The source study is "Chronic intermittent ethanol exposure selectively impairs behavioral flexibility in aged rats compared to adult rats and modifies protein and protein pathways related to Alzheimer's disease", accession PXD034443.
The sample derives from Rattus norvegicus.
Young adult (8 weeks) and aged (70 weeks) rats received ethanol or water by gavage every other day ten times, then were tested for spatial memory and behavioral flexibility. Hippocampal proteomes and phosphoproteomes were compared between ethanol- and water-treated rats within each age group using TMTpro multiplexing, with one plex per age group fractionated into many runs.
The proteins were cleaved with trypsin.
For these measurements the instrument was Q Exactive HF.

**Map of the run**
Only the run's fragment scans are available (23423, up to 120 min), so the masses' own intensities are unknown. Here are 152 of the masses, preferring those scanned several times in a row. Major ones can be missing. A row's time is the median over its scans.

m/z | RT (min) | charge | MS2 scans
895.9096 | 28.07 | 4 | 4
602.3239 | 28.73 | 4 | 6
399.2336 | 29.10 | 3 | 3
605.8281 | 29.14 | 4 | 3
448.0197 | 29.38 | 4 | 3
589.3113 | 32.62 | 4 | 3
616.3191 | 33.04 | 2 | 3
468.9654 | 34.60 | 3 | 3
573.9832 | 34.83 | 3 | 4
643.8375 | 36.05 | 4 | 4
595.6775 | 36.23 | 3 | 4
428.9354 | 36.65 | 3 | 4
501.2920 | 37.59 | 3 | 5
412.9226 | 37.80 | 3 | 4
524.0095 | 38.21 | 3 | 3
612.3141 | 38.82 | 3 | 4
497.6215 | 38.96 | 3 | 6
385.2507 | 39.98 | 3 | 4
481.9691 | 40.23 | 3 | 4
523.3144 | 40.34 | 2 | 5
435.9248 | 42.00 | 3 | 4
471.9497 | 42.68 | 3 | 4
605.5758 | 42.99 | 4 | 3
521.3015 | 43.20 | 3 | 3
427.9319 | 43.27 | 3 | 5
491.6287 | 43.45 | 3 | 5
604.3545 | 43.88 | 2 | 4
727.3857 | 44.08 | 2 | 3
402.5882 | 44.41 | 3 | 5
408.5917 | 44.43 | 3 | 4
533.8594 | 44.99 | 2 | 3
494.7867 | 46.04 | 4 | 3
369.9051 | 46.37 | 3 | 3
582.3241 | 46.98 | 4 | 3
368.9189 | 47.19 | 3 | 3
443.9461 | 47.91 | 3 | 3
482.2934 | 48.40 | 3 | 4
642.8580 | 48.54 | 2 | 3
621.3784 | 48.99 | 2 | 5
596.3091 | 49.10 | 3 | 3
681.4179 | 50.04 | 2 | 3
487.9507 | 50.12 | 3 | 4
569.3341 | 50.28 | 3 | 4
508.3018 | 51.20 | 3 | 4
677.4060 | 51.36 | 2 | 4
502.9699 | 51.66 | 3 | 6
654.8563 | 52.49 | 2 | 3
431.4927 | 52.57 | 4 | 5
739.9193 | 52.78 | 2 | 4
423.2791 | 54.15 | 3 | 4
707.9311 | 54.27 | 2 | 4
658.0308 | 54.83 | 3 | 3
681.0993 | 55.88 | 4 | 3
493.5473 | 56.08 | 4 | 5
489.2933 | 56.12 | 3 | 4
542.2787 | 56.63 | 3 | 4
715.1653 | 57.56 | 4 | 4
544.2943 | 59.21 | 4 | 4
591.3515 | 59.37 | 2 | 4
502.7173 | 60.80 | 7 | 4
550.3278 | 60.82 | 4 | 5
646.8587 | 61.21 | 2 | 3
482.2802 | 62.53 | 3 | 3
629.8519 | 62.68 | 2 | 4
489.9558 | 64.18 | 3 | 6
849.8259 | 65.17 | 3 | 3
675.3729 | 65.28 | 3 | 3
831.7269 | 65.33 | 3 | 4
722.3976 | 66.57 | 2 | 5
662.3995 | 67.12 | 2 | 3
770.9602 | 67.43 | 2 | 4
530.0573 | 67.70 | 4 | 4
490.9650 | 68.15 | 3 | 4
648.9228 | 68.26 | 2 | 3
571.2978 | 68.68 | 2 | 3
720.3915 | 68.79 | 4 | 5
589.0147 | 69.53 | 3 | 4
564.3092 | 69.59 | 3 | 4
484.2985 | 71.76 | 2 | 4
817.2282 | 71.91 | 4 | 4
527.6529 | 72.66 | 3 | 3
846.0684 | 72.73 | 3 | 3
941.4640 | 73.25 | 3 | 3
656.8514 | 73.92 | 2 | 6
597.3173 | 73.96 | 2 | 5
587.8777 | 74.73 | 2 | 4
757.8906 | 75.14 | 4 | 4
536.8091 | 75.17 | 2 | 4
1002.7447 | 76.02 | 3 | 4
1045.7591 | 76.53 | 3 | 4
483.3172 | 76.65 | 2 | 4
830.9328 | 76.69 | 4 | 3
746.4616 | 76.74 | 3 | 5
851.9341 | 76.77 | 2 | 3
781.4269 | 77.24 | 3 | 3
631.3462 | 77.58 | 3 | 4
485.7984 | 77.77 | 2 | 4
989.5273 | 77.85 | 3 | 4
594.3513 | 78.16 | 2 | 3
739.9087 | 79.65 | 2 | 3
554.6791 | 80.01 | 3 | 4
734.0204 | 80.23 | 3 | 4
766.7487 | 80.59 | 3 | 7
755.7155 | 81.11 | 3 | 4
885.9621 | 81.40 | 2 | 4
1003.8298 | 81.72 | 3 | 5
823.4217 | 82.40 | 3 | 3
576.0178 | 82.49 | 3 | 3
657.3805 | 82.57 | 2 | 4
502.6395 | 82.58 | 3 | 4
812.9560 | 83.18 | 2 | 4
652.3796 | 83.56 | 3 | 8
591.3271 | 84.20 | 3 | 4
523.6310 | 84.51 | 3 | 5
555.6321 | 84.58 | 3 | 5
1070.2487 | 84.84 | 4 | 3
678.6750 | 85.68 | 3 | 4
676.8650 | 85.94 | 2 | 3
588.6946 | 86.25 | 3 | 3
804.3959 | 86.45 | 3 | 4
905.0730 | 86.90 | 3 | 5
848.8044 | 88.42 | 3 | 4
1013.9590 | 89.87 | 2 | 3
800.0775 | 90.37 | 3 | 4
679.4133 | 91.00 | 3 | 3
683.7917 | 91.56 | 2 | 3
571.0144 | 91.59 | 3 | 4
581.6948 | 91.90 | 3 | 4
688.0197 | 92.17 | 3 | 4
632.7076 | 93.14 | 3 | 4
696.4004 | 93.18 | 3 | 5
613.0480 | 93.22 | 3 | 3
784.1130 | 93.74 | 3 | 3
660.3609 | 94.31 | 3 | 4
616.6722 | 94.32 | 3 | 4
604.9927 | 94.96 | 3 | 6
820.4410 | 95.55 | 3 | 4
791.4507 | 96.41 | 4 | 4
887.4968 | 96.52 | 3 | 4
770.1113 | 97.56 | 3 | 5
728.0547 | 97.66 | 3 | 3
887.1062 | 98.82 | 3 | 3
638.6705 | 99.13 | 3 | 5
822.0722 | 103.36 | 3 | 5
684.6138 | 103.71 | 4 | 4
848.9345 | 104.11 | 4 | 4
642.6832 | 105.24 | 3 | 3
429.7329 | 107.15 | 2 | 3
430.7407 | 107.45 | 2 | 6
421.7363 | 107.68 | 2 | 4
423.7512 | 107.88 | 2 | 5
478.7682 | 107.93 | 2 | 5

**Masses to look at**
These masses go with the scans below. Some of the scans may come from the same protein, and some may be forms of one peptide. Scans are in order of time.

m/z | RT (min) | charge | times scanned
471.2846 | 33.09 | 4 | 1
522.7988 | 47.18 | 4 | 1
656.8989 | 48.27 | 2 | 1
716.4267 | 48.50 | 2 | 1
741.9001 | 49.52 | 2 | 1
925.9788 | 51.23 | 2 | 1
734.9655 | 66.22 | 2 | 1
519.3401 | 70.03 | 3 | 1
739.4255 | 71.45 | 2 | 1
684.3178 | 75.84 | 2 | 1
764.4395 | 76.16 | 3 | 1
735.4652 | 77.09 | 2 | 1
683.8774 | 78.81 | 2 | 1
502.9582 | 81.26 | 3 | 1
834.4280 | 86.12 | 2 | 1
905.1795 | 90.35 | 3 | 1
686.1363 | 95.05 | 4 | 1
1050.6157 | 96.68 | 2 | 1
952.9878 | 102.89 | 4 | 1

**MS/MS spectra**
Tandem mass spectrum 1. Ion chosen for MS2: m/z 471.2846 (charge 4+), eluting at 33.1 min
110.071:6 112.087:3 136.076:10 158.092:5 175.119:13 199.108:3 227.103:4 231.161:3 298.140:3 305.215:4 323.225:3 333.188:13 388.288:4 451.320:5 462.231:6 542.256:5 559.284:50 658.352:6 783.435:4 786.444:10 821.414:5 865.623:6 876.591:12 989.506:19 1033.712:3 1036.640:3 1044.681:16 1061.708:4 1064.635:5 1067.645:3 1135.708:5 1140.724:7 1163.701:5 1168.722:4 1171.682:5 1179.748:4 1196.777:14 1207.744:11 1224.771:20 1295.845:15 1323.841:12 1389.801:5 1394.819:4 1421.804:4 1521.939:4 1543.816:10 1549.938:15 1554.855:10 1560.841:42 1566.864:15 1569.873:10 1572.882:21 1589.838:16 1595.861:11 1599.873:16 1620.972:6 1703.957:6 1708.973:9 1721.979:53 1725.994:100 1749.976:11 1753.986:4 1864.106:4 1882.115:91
Leading candidate: (+304.21)-RK(+304.21)PAYVPEASR
Assignment confidence: 0.99
Protein: Numb-like protein (Numbl, A1L1I3)
Interpreted peaks: 112.087: Imm-R-NH3; 136.076: Imm-Y; 158.092: y1-NH3; 175.119: y1; 231.161: b1 2+; 298.140: internal-PEA; 305.215: tag ion; 333.188: y3; 462.231: y4; 542.256: y5-NH3; 559.284: y5; 658.352: y6; 821.414: y7; 865.623: a2; 876.591: b2-NH3; 989.506: y9; 1033.712: a4; 1044.681: b4-NH3; 1061.708: b4; 1196.777: a5; 1207.744: b5-NH3; 1224.771: b5; 1295.845: a6; 1323.841: b6; 1421.804: y10; 1521.939: a8; 1549.938: b8; 1620.972: b9; 1882.115: p

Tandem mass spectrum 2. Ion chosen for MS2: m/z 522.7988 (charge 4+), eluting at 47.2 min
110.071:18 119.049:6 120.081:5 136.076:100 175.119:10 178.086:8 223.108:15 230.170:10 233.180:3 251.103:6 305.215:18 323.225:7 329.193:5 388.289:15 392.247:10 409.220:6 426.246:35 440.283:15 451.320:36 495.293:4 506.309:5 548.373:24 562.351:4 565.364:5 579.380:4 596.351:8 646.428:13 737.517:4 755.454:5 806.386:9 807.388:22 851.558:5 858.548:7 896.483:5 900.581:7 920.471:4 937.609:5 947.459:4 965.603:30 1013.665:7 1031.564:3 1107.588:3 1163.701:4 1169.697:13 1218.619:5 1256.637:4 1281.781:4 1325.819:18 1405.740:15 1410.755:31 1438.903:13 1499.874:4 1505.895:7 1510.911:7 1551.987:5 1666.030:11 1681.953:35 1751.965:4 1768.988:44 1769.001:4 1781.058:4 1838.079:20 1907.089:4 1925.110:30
Leading candidate: (+304.21)-YSGDNLIYK(+304.21)PPGR
Assignment confidence: 0.90
Protein: Endoplasmic reticulum resident protein 44 (Erp44, A6KJF6)
Interpreted peaks: 136.076: Imm-Y; 175.119: y1; 305.215: tag ion; 329.193: y3; 409.220: y4-NH3; 426.246: y4; 440.283: a1; 858.548: y5

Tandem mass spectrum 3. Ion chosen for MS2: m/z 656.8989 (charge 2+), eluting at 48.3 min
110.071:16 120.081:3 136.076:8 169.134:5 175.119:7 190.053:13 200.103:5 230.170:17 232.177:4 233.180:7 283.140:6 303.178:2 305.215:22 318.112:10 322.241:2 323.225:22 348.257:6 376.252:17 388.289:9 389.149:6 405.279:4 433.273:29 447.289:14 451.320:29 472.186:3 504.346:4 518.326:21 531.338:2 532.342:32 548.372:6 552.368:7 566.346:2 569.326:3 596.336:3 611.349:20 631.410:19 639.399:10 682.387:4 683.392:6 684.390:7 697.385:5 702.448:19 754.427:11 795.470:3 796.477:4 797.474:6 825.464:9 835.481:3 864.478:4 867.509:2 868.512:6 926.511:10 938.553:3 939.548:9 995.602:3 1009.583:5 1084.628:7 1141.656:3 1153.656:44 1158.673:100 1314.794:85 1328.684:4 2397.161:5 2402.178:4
Leading candidate: (+304.21)-AAALAC(+57.02)K(+304.21)
Assignment confidence: 0.99
Protein: ATP-dependent RNA helicase DHX30 (Dhx30, Q5BJS0)
Interpreted peaks: 305.215: tag ion; 348.257: a1; 376.252: b1; 447.289: b2; 451.320: y1; 518.326: b3; 611.349: y2; 631.410: b4; 682.387: y3; 702.448: b5; 795.470: y4

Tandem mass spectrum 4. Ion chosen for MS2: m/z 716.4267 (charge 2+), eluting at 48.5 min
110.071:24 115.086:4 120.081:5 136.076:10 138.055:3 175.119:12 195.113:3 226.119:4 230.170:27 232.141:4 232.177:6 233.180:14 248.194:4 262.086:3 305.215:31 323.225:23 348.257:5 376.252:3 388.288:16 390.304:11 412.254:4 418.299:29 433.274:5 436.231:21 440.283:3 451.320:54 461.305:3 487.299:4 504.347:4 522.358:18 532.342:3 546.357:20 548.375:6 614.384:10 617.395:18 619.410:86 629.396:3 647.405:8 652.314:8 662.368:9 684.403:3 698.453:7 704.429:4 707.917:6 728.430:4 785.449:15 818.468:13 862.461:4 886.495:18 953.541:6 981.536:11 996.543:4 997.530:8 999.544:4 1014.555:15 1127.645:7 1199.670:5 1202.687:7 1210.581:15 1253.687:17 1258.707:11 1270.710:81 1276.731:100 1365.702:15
Leading candidate: (+304.21)-LQTGNYK(+304.21)
Assignment confidence: 0.99
Protein: Leucine-rich PPR motif-containing protein, mitochondrial (Lrpprc, Q5SGE0)
Interpreted peaks: 136.076: Imm-Y; 305.215: tag ion; 390.304: a1; 418.299: b1; 451.320: y1; 546.357: b2; 614.384: y2; 619.410: a3; 629.396: b3-H2O; 647.405: b3; 704.429: b4; 707.917: p-NH3 2+; 728.430: y3; 785.449: y4; 818.468: b5; 886.495: y5; 953.541: a6; 981.536: b6; 996.543: y6-H2O; 997.530: y6-NH3; 1014.555: y6

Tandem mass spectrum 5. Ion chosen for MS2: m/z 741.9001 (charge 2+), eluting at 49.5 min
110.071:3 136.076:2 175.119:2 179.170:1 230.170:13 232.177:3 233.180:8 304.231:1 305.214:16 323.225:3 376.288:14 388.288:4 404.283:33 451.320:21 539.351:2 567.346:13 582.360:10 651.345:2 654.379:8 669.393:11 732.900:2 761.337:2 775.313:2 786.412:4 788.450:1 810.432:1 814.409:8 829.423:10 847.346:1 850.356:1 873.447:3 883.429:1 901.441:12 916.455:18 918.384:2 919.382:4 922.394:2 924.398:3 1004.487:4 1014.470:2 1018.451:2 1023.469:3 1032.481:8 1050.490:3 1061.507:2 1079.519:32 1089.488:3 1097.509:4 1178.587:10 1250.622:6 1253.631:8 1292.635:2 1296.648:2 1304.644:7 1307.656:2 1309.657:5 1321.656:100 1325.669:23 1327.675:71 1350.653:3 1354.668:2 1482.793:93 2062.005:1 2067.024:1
Leading candidate: (+304.21)-VYSC(+57.02)SMK(+304.21)
Assignment confidence: 0.99
Protein: Leucine-rich PPR motif-containing protein, mitochondrial (Lrpprc, Q5SGE0)
Interpreted peaks: 136.076: Imm-Y; 305.214: tag ion; 376.288: a1; 404.283: b1; 451.320: y1; 539.351: a2; 567.346: b2; 582.360: y2; 654.379: b3; 669.393: y3; 732.900: p-H2O 2+; 786.412: a4; 814.409: b4; 829.423: y4; 873.447: a5; 883.429: b5-H2O; 901.441: b5; 916.455: y5; 1004.487: a6; 1014.470: b6-H2O; 1032.481: b6; 1061.507: y6-H2O; 1079.519: y6; 1482.793: p

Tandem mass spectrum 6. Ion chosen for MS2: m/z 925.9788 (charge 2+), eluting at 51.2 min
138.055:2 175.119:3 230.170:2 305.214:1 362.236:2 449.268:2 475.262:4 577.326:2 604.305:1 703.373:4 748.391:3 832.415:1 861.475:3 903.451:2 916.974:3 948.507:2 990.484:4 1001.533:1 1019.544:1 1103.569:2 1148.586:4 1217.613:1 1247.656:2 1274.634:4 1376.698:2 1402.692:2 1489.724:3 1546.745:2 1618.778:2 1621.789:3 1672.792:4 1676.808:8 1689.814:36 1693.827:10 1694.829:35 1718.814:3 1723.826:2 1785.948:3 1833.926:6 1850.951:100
Leading candidate: (+304.21)-GSQGNLSAEVEQATR
Assignment confidence: 0.99
Protein: V-type proton ATPase subunit G (Atp6v1g2, F7EMR7)
Interpreted peaks: 175.119: y1; 305.214: tag ion; 362.236: b1; 449.268: b2; 475.262: y4; 577.326: b3; 604.305: y5; 703.373: y6; 748.391: b5; 832.415: y7; 861.475: b6; 903.451: y8; 916.974: p-H2O 2+; 948.507: b7; 990.484: y9; 1001.533: b8-H2O; 1019.544: b8; 1103.569: y10; 1148.586: b9; 1217.613: y11; 1247.656: b10; 1274.634: y12; 1376.698: b11; 1402.692: y13; 1489.724: y14; 1850.951: p

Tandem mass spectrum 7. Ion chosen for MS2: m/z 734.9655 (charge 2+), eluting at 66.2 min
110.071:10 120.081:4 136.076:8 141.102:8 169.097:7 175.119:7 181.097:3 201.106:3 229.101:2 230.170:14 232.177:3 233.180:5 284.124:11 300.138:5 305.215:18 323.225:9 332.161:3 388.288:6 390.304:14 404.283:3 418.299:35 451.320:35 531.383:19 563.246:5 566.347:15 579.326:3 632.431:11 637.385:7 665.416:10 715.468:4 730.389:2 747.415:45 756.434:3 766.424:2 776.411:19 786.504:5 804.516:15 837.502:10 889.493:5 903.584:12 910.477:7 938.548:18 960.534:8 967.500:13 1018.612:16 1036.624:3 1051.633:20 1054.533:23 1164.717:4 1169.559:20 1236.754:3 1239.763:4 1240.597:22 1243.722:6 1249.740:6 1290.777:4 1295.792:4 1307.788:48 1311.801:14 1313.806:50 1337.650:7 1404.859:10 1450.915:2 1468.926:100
Leading candidate: (+304.21)-IITTAVDK(+304.21)
Assignment confidence: 0.99
Protein: Uridine-cytidine kinase (Uckl1, A0A8I6GA89)
Interpreted peaks: 305.215: tag ion; 390.304: a1; 418.299: b1; 451.320: y1; 531.383: b2; 566.347: y2; 632.431: b3; 665.416: y3; 715.468: b4-H2O; 786.504: b5-H2O; 804.516: b5; 837.502: y5; 903.584: b6; 938.548: y6; 1018.612: b7; 1051.633: y7; 1468.926: p
Likely co-fragmented peptide: (+304.21)-VEQDLAMGTDAEGEK(+304.21) (3+), giving 637.385: y3; 766.424: y4; 776.411: b4; 889.493: b5; 960.534: b6

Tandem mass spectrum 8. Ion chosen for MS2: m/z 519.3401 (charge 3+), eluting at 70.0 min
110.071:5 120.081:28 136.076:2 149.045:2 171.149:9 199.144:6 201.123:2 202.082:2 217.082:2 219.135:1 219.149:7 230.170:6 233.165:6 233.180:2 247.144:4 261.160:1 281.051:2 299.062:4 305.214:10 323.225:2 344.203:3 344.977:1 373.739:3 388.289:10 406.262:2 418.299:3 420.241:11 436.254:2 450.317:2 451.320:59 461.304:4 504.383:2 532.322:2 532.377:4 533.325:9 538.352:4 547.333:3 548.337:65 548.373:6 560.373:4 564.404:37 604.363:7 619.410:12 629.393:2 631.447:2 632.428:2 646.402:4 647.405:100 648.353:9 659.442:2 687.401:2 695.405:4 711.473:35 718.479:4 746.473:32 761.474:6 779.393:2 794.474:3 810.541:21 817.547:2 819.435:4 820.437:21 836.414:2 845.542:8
Leading candidate: DK(+304.21)VVVFLK(+304.21)
Assignment confidence: 0.99
Protein: Glutaredoxin-related protein 5, mitochondrial (Glrx5, D4ADD7)
Interpreted peaks: 120.081: Imm-F; 171.149: internal-VV-CO; 199.144: internal-VV; 219.149: internal-VF-CO; 233.165: internal-FL-CO; 247.144: internal-VF; 261.160: internal-FL; 305.214: tag ion; 373.739: b4 2+; 451.320: y1; 504.383: internal-K(+304.21)V-CO; 532.377: internal-K(+304.21)V; 548.337: b2; 564.404: y2; 619.410: a3; 629.393: b3-H2O; 631.447: internal-K(+304.21)VV; 647.405: b3; 711.473: y3; 718.479: a4; 746.473: b4; 810.541: y4; 817.547: a5; 845.542: b5

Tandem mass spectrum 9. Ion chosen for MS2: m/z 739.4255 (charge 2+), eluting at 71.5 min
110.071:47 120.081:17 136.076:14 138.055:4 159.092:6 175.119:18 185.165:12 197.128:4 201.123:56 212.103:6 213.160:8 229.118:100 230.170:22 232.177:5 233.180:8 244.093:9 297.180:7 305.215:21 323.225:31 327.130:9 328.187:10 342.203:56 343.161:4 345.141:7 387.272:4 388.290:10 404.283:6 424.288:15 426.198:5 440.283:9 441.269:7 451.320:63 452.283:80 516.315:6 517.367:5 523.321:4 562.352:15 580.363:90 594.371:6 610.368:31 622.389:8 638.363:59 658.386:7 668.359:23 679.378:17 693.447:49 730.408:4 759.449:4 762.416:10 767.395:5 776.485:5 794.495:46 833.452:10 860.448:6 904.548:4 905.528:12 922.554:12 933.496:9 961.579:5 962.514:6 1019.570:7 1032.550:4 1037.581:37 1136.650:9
Leading candidate: DLLVDQTIEK(+304.21)
Assignment confidence: 0.95
Protein: Numb-like protein (Numbl, A1L1I3) (or a close relative)
Interpreted peaks: 185.165: internal-LV-CO; 201.123: a2; 213.160: internal-LV; 229.118: b2; 244.093: internal-DQ; 305.215: tag ion; 327.130: internal-DQT-H2O; 328.187: internal-LVD; 342.203: b3; 343.161: internal-VDQ; 345.141: internal-DQT; 441.269: b4; 451.320: y1; 562.352: y2-H2O; 580.363: y2; 693.447: y3; 767.395: b7-H2O; 776.485: y4-H2O; 794.495: y4; 904.548: y5-H2O; 905.528: y5-NH3; 922.554: y5; 1019.570: y6-H2O; 1037.581: y6; 1136.650: y7

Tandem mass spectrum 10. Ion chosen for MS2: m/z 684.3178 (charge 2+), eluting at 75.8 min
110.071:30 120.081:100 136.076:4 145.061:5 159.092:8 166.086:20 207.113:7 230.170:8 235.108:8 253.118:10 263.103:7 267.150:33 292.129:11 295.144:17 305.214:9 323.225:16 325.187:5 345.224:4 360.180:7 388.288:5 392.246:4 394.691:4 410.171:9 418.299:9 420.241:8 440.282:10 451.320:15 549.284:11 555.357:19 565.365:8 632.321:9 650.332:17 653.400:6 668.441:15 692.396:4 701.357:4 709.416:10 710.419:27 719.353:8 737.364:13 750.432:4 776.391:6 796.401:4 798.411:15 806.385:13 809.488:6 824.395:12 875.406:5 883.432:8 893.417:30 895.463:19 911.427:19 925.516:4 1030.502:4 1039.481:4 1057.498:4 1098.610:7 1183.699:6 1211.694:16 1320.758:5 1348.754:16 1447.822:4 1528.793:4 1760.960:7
Leading candidate: (+304.21)-DETSSSFGSF
Assignment confidence: 0.99
Protein: Leucine-rich PPR motif-containing protein, mitochondrial (Lrpprc, Q5SGE0)
Interpreted peaks: 120.081: Imm-F; 166.086: y1; 235.108: y2-H2O; 253.118: y2; 292.129: y3-H2O; 305.214: tag ion; 392.246: a1; 420.241: b1; 549.284: b2; 632.321: b3-H2O; 650.332: b3; 719.353: b4-H2O; 737.364: b4; 796.401: a5; 806.385: b5-H2O; 824.395: b5; 883.432: a6; 893.417: b6-H2O; 911.427: b6

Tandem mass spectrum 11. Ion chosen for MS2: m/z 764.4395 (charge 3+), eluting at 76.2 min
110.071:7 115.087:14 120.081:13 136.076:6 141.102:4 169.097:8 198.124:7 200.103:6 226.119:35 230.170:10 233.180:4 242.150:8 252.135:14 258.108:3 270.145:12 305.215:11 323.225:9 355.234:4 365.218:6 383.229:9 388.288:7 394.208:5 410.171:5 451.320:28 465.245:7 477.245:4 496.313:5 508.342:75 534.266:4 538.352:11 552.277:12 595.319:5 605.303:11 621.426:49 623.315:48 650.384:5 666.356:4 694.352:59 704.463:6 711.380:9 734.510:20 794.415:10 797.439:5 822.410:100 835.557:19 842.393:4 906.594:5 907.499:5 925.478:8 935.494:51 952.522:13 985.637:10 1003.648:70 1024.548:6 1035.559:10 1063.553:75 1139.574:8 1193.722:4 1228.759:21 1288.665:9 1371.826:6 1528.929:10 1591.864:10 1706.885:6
Leading candidate: (+304.21)-C(+57.02)SAAQLQPQPATLLGK(+304.21)
Assignment confidence: 0.99
Protein: Numb-like protein (Numbl, A1L1I3)
Interpreted peaks: 141.102: internal-PA-CO; 169.097: internal-PA; 198.124: internal-QP-CO; 200.103: internal-AQ; 226.119: internal-QP; 242.150: internal-QL; 252.135: internal-PAT-H2O; 270.145: internal-PAT; 305.215: tag ion; 383.229: internal-PATL; 394.208: internal-PQPA; 451.320: y1; 465.245: b1; 496.313: internal-PATLL; 508.342: y2; 534.266: b2-H2O; 552.277: b2; 595.319: a3; 605.303: b3-H2O; 621.426: y3; 623.315: b3; 666.356: a4; 694.352: b4; 734.510: y4; 794.415: a5; 822.410: b5; 835.557: y5; 906.594: y6; 907.499: a6; 935.494: b6; 985.637: y7-H2O; 1003.648: y7; 1035.559: a7; 1063.553: b7; 1228.759: y9; 1288.665: b9

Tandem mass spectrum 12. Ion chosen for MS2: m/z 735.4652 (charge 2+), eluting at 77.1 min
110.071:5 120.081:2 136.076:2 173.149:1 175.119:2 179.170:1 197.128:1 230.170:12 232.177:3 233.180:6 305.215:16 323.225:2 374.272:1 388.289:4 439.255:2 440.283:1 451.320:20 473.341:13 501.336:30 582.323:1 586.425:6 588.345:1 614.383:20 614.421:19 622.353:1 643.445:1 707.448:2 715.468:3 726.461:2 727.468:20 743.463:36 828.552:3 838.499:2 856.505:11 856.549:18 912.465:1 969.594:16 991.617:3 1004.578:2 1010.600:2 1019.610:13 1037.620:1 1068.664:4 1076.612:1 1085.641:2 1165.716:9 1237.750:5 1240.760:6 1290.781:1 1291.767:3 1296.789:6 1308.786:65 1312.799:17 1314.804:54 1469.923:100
Leading candidate: (+304.21)-PVIELYK(+304.21)
Assignment confidence: 0.90
Interpreted peaks: 136.076: Imm-Y; 305.215: tag ion; 374.272: a1; 451.320: y1; 473.341: a2; 501.336: b2; 586.425: a3; 614.383: y2; 614.421: b3; 715.468: a4; 726.461: p-H2O 2+; 727.468: y3; 743.463: b4; 828.552: a5; 838.499: y4-H2O; 856.505: y4; 856.549: b5; 969.594: y5; 991.617: a6; 1019.610: b6; 1068.664: y6; 1469.923: p

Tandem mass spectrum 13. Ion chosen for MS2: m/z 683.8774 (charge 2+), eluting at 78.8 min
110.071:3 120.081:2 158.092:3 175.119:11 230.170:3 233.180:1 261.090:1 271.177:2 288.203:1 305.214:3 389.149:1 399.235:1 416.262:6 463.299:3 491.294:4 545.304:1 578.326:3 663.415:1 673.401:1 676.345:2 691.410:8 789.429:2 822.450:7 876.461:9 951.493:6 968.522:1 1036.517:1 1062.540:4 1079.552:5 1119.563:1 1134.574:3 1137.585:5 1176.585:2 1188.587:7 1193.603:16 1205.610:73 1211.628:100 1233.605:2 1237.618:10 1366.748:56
Leading candidate: (+304.21)-WSLMEQIR
Assignment confidence: 0.99
Protein: RAB11-binding protein RELCH (Relch, A0A8I6AUX6)
Interpreted peaks: 158.092: y1-NH3; 175.119: y1; 271.177: y2-NH3; 288.203: y2; 305.214: tag ion; 389.149: internal-MEQ; 399.235: y3-NH3; 416.262: y3; 463.299: a1; 491.294: b1; 545.304: y4; 578.326: b2; 663.415: a3; 673.401: b3-H2O; 676.345: y5; 691.410: b3; 789.429: y6; 822.450: b4; 876.461: y7; 951.493: b5; 1079.552: b6; 1366.748: p

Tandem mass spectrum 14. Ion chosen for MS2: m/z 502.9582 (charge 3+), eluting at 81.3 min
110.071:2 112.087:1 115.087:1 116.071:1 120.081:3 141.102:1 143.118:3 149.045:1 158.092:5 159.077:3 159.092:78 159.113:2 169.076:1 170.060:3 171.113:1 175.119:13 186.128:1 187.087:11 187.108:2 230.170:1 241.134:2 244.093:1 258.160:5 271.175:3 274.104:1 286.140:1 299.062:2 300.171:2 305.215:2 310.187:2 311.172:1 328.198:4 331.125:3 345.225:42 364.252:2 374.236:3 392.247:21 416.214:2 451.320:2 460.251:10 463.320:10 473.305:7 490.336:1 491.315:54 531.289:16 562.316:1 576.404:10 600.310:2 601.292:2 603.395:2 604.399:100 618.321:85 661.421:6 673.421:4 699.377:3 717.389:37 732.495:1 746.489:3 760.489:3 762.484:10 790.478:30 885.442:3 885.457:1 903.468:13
Leading candidate: (+304.21)-SVLWVSADGLR
Assignment confidence: 0.99
Protein: Numb-like protein (Numbl, A1L1I3)
Interpreted peaks: 112.087: Imm-R-NH3; 143.118: internal-GL-CO; 158.092: y1-NH3; 159.077: internal-SA; 159.092: Imm-W; 159.113: internal-VS-CO; 171.113: internal-GL; 175.119: y1; 187.108: internal-VS; 244.093: internal-ADG; 271.175: y2-NH3; 274.104: internal-SAD; 286.140: internal-DGL; 300.171: internal-LW; 305.215: tag ion; 328.198: y3-NH3; 331.125: internal-SADG; 345.225: y3; 364.252: a1; 392.247: b1; 460.251: y4; 463.320: a2; 473.305: b2-H2O; 491.315: b2; 531.289: y5; 576.404: a3; 600.310: y6-H2O; 601.292: y6-NH3; 604.399: b3; 618.321: y6; 699.377: y7-H2O; 717.389: y7; 762.484: a4; 790.478: b4; 885.457: y8-H2O; 903.468: y8

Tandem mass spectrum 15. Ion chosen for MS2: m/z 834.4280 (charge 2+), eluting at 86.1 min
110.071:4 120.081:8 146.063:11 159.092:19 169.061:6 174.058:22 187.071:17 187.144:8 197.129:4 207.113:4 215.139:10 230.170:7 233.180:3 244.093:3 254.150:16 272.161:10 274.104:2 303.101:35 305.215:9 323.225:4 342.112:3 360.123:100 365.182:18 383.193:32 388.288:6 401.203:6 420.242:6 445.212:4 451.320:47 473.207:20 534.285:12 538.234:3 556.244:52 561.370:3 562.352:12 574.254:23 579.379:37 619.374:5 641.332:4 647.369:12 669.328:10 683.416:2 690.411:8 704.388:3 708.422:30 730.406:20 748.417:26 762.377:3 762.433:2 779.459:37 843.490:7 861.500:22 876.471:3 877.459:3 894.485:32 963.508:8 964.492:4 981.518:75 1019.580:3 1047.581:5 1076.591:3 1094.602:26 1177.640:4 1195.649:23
Leading candidate: (+42.01)-MEGLTLSDAEQK(+304.21)
Assignment confidence: 0.99
Protein: RALBP1 associated Eps domain containing 1 (Reps1, A0ABK0LDV5)
Interpreted peaks: 146.063: a1; 169.061: internal-EG-H2O; 174.058: b1; 187.071: internal-EG; 187.144: internal-LT-CO; 197.129: internal-LT-H2O; 215.139: internal-LT; 254.150: internal-GLT-H2O; 272.161: internal-GLT; 274.104: internal-SDA; 303.101: b2; 305.215: tag ion; 342.112: b3-H2O; 360.123: b3; 401.203: internal-EGLT; 445.212: a4; 451.320: y1; 473.207: b4; 556.244: b5-H2O; 561.370: y2-H2O; 562.352: y2-NH3; 574.254: b5; 579.379: y2; 669.328: b6-H2O; 690.411: y3-H2O; 708.422: y3; 762.433: y4-NH3; 779.459: y4; 876.471: y5-H2O; 877.459: y5-NH3; 894.485: y5; 963.508: y6-H2O; 964.492: y6-NH3; 981.518: y6; 1076.591: y7-H2O; 1094.602: y7; 1177.640: y8-H2O; 1195.649: y8
Likely co-fragmented peptide: (+304.21)-DNLTLWTSDQQDDDGGEGNN (3+), giving 534.285: b2; 647.369: b3; 748.417: b4; 861.500: b5; 1047.581: b6

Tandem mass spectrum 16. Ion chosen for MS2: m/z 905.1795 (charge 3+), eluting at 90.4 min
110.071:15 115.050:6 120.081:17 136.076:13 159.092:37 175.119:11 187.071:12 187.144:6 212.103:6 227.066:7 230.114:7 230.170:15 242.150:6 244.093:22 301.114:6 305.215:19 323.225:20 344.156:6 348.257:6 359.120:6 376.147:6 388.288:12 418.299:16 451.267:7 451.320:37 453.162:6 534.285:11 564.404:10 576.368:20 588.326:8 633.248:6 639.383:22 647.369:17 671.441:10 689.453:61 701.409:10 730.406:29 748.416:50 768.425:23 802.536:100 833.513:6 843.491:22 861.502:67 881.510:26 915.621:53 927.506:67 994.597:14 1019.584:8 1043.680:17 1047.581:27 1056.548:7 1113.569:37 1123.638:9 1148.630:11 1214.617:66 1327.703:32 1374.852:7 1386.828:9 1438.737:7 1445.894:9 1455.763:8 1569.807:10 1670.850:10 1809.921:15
Leading candidate: (+304.21)-IGTILIQTNQLTGEPELHYLR
Assignment confidence: 0.99
Protein: Uridine-cytidine kinase (Uckl1, A0A8I6GA89)
Interpreted peaks: 110.071: Imm-H; 136.076: Imm-Y; 175.119: y1; 187.071: internal-GE; 212.103: internal-QT-H2O; 230.114: internal-QT; 242.150: internal-IQ; 305.215: tag ion; 344.156: internal-QTN; 418.299: b1; 451.267: y3; 576.368: b3; 588.326: y4; 671.441: b4-H2O; 689.453: b4; 701.409: y5; 802.536: b5; 915.621: b6; 927.506: y7; 1043.680: b7; 1056.548: y8; 1113.569: y9; 1214.617: y10; 1327.703: y11; 1386.828: b10; 1438.737: y12-NH3; 1455.763: y12; 1569.807: y13; 1670.850: y14

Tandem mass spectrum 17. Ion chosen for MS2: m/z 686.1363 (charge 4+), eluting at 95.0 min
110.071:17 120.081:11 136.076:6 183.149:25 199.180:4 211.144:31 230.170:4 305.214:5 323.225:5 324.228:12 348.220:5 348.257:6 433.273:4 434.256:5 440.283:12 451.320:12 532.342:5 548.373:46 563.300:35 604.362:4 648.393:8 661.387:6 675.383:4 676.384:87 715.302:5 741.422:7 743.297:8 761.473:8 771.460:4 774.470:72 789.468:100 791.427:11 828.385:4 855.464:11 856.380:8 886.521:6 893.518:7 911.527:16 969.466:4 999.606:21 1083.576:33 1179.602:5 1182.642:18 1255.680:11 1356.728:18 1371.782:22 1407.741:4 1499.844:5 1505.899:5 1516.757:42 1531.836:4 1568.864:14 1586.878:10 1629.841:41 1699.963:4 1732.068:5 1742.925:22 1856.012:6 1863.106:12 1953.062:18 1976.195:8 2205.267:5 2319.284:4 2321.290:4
Leading candidate: (+304.21)-EELIPLILC(+57.02)TAC(+57.02)LHPEPK(+304.21)
Assignment confidence: 0.99
Protein: RAB11-binding protein RELCH (Relch, A0A8I6AUX6)
Interpreted peaks: 110.071: Imm-H; 183.149: internal-IP-CO; 211.144: internal-IP; 305.214: tag ion; 324.228: internal-LIP; 434.256: b1; 451.320: y1; 548.373: y2; 563.300: b2; 648.393: a3; 676.384: b3; 761.473: a4; 771.460: b4-H2O; 774.470: y4; 789.468: b4; 886.521: b5; 893.518: y5-H2O; 911.527: y5; 999.606: b6; 1255.680: y8; 1356.728: y9; 1516.757: y10; 1629.841: y11; 1742.925: y12; 1856.012: y13; 1953.062: y14

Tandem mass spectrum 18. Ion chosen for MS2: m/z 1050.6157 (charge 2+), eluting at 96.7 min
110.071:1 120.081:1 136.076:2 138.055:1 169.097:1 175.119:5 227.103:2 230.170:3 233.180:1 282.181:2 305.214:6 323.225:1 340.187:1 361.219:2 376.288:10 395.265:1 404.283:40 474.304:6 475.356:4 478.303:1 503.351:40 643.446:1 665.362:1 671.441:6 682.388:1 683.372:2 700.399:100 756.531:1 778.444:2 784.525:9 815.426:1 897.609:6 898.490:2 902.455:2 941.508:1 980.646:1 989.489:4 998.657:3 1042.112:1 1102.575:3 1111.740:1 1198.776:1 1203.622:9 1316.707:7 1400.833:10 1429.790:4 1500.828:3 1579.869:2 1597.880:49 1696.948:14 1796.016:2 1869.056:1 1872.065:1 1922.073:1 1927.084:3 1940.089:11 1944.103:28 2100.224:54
Leading candidate: (+304.21)-VVPALITLSSDPEISVR
Assignment confidence: 0.99
Protein: RAB11-binding protein RELCH (Relch, A0A8I6AUX6)
Interpreted peaks: 169.097: internal-PA; 175.119: y1; 227.103: internal-PE; 282.181: internal-PAL; 305.214: tag ion; 340.187: internal-PEI; 361.219: y3; 376.288: a1; 395.265: internal-PALI; 404.283: b1; 474.304: y4; 475.356: a2; 503.351: b2; 643.446: a4; 671.441: b4; 682.388: y6-H2O; 683.372: y6-NH3; 700.399: y6; 756.531: a5; 784.525: b5; 815.426: y7; 897.609: b6; 902.455: y8; 980.646: b7-H2O; 989.489: y9; 998.657: b7; 1042.112: p-NH3 2+; 1102.575: y10; 1111.740: b8; 1198.776: b9; 1203.622: y11; 1316.707: y12; 1400.833: b11; 1429.790: y13; 1500.828: y14; 1579.869: y15-H2O; 1597.880: y15; 1696.948: y16; 2100.224: p

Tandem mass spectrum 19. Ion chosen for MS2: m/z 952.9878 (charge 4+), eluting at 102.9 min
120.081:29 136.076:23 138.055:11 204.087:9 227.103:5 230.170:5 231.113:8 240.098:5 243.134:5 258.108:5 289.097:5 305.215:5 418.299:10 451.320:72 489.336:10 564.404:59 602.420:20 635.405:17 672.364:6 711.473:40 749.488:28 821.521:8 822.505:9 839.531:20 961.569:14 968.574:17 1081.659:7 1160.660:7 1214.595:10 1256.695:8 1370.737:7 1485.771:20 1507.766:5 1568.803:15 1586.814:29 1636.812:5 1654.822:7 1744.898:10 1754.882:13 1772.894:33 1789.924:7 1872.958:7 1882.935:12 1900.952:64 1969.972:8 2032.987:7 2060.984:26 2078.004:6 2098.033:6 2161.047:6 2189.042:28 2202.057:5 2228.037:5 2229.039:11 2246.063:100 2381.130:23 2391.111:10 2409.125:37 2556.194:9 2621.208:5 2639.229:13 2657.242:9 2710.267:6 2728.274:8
Leading candidate: (+304.21)-LAIFPDGTHNDTWQC(+57.02)QGYFTALEQFIK(+304.21)
Assignment confidence: 0.99
Protein: Protein ABHD13 (Abhd13, A6IWS0)
Interpreted peaks: 120.081: Imm-F; 136.076: Imm-Y; 240.098: internal-EQ-H2O; 243.134: internal-LE; 258.108: internal-EQ; 289.097: internal-QC(+57.02); 305.215: tag ion; 418.299: b1; 451.320: y1; 489.336: b2; 564.404: y2; 602.420: b3; 711.473: y3; 749.488: b4; 821.521: y4-H2O; 822.505: y4-NH3; 839.531: y4; 961.569: b6; 968.574: y5; 1081.659: y6; 1256.695: b9; 1370.737: b10; 1485.771: b11; 1568.803: b12-H2O; 1586.814: b12; 1744.898: a13; 1754.882: b13-H2O; 1772.894: b13; 1872.958: a14; 1882.935: b14-H2O; 1900.952: b14; 2032.987: a15; 2060.984: b15; 2161.047: a16; 2189.042: b16; 2228.037: b17-H2O; 2229.039: b17-NH3; 2246.063: b17; 2381.130: a18; 2391.111: b18-H2O; 2409.125: b18; 2556.194: b19; 2639.229: b20-H2O; 2657.242: b20; 2710.267: b21-H2O; 2728.274: b21

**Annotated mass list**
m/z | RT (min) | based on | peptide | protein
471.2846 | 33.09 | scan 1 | (+304.21)-RK(+304.21)PAYVPEASR | Numbl
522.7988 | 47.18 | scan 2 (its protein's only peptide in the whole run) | (+304.21)-YSGDNLIYK(+304.21)PPGR | Erp44 (rests on one peptide)
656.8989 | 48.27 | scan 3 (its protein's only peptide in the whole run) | (+304.21)-AAALAC(+57.02)K(+304.21) | Dhx30 (rests on one peptide)
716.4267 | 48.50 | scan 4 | (+304.21)-LQTGNYK(+304.21) | Lrpprc
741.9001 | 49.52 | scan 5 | (+304.21)-VYSC(+57.02)SMK(+304.21) | Lrpprc
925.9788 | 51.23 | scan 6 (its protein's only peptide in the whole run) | (+304.21)-GSQGNLSAEVEQATR | Atp6v1g2 (rests on one peptide)
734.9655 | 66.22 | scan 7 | (+304.21)-IITTAVDK(+304.21) | Uckl1
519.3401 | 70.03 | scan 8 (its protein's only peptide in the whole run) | DK(+304.21)VVVFLK(+304.21) | Glrx5 (rests on one peptide)
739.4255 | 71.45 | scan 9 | DLLVDQTIEK(+304.21) | Numbl (or a close relative)
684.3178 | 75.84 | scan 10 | (+304.21)-DETSSSFGSF | Lrpprc
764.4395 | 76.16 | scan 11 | (+304.21)-C(+57.02)SAAQLQPQPATLLGK(+304.21) | Numbl
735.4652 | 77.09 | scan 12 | (+304.21)-PVIELYK(+304.21) | -
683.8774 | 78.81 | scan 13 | (+304.21)-WSLMEQIR | Relch
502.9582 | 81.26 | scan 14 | (+304.21)-SVLWVSADGLR | Numbl
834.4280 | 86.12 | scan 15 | (+42.01)-MEGLTLSDAEQK(+304.21) | Reps1
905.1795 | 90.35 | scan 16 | (+304.21)-IGTILIQTNQLTGEPELHYLR | Uckl1
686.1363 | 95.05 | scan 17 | (+304.21)-EELIPLILC(+57.02)TAC(+57.02)LHPEPK(+304.21) | Relch
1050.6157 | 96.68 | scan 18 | (+304.21)-VVPALITLSSDPEISVR | Relch
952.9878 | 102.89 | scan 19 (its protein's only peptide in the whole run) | (+304.21)-LAIFPDGTHNDTWQC(+57.02)QGYFTALEQFIK(+304.21) | Abhd13 (rests on one peptide)

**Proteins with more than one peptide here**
- Scans 1, 9, 11 and 14: 4 peptides of Numb-like protein (Numbl, A1L1I3). These scans cover residues 52-62, 116-126, 134-143 and 526-541 of its 614 residues. 1 of the peptides could also come from a close relative.
- Scans 4, 5 and 10: 3 peptides of Leucine-rich PPR motif-containing protein, mitochondrial (Lrpprc, Q5SGE0). These scans cover residues 365-374, 898-904 and 1318-1324 of its 1392 residues.
- Scans 7 and 16: 2 peptides of Uridine-cytidine kinase (Uckl1, A0A8I6GA89). These scans cover residues 420-440 and 504-511 of its 549 residues.
- Scans 13, 17 and 18: 3 peptides of RAB11-binding protein RELCH (Relch, A0A8I6AUX6). These scans cover residues 374-381, 542-559 and 1002-1018 of its 1214 residues.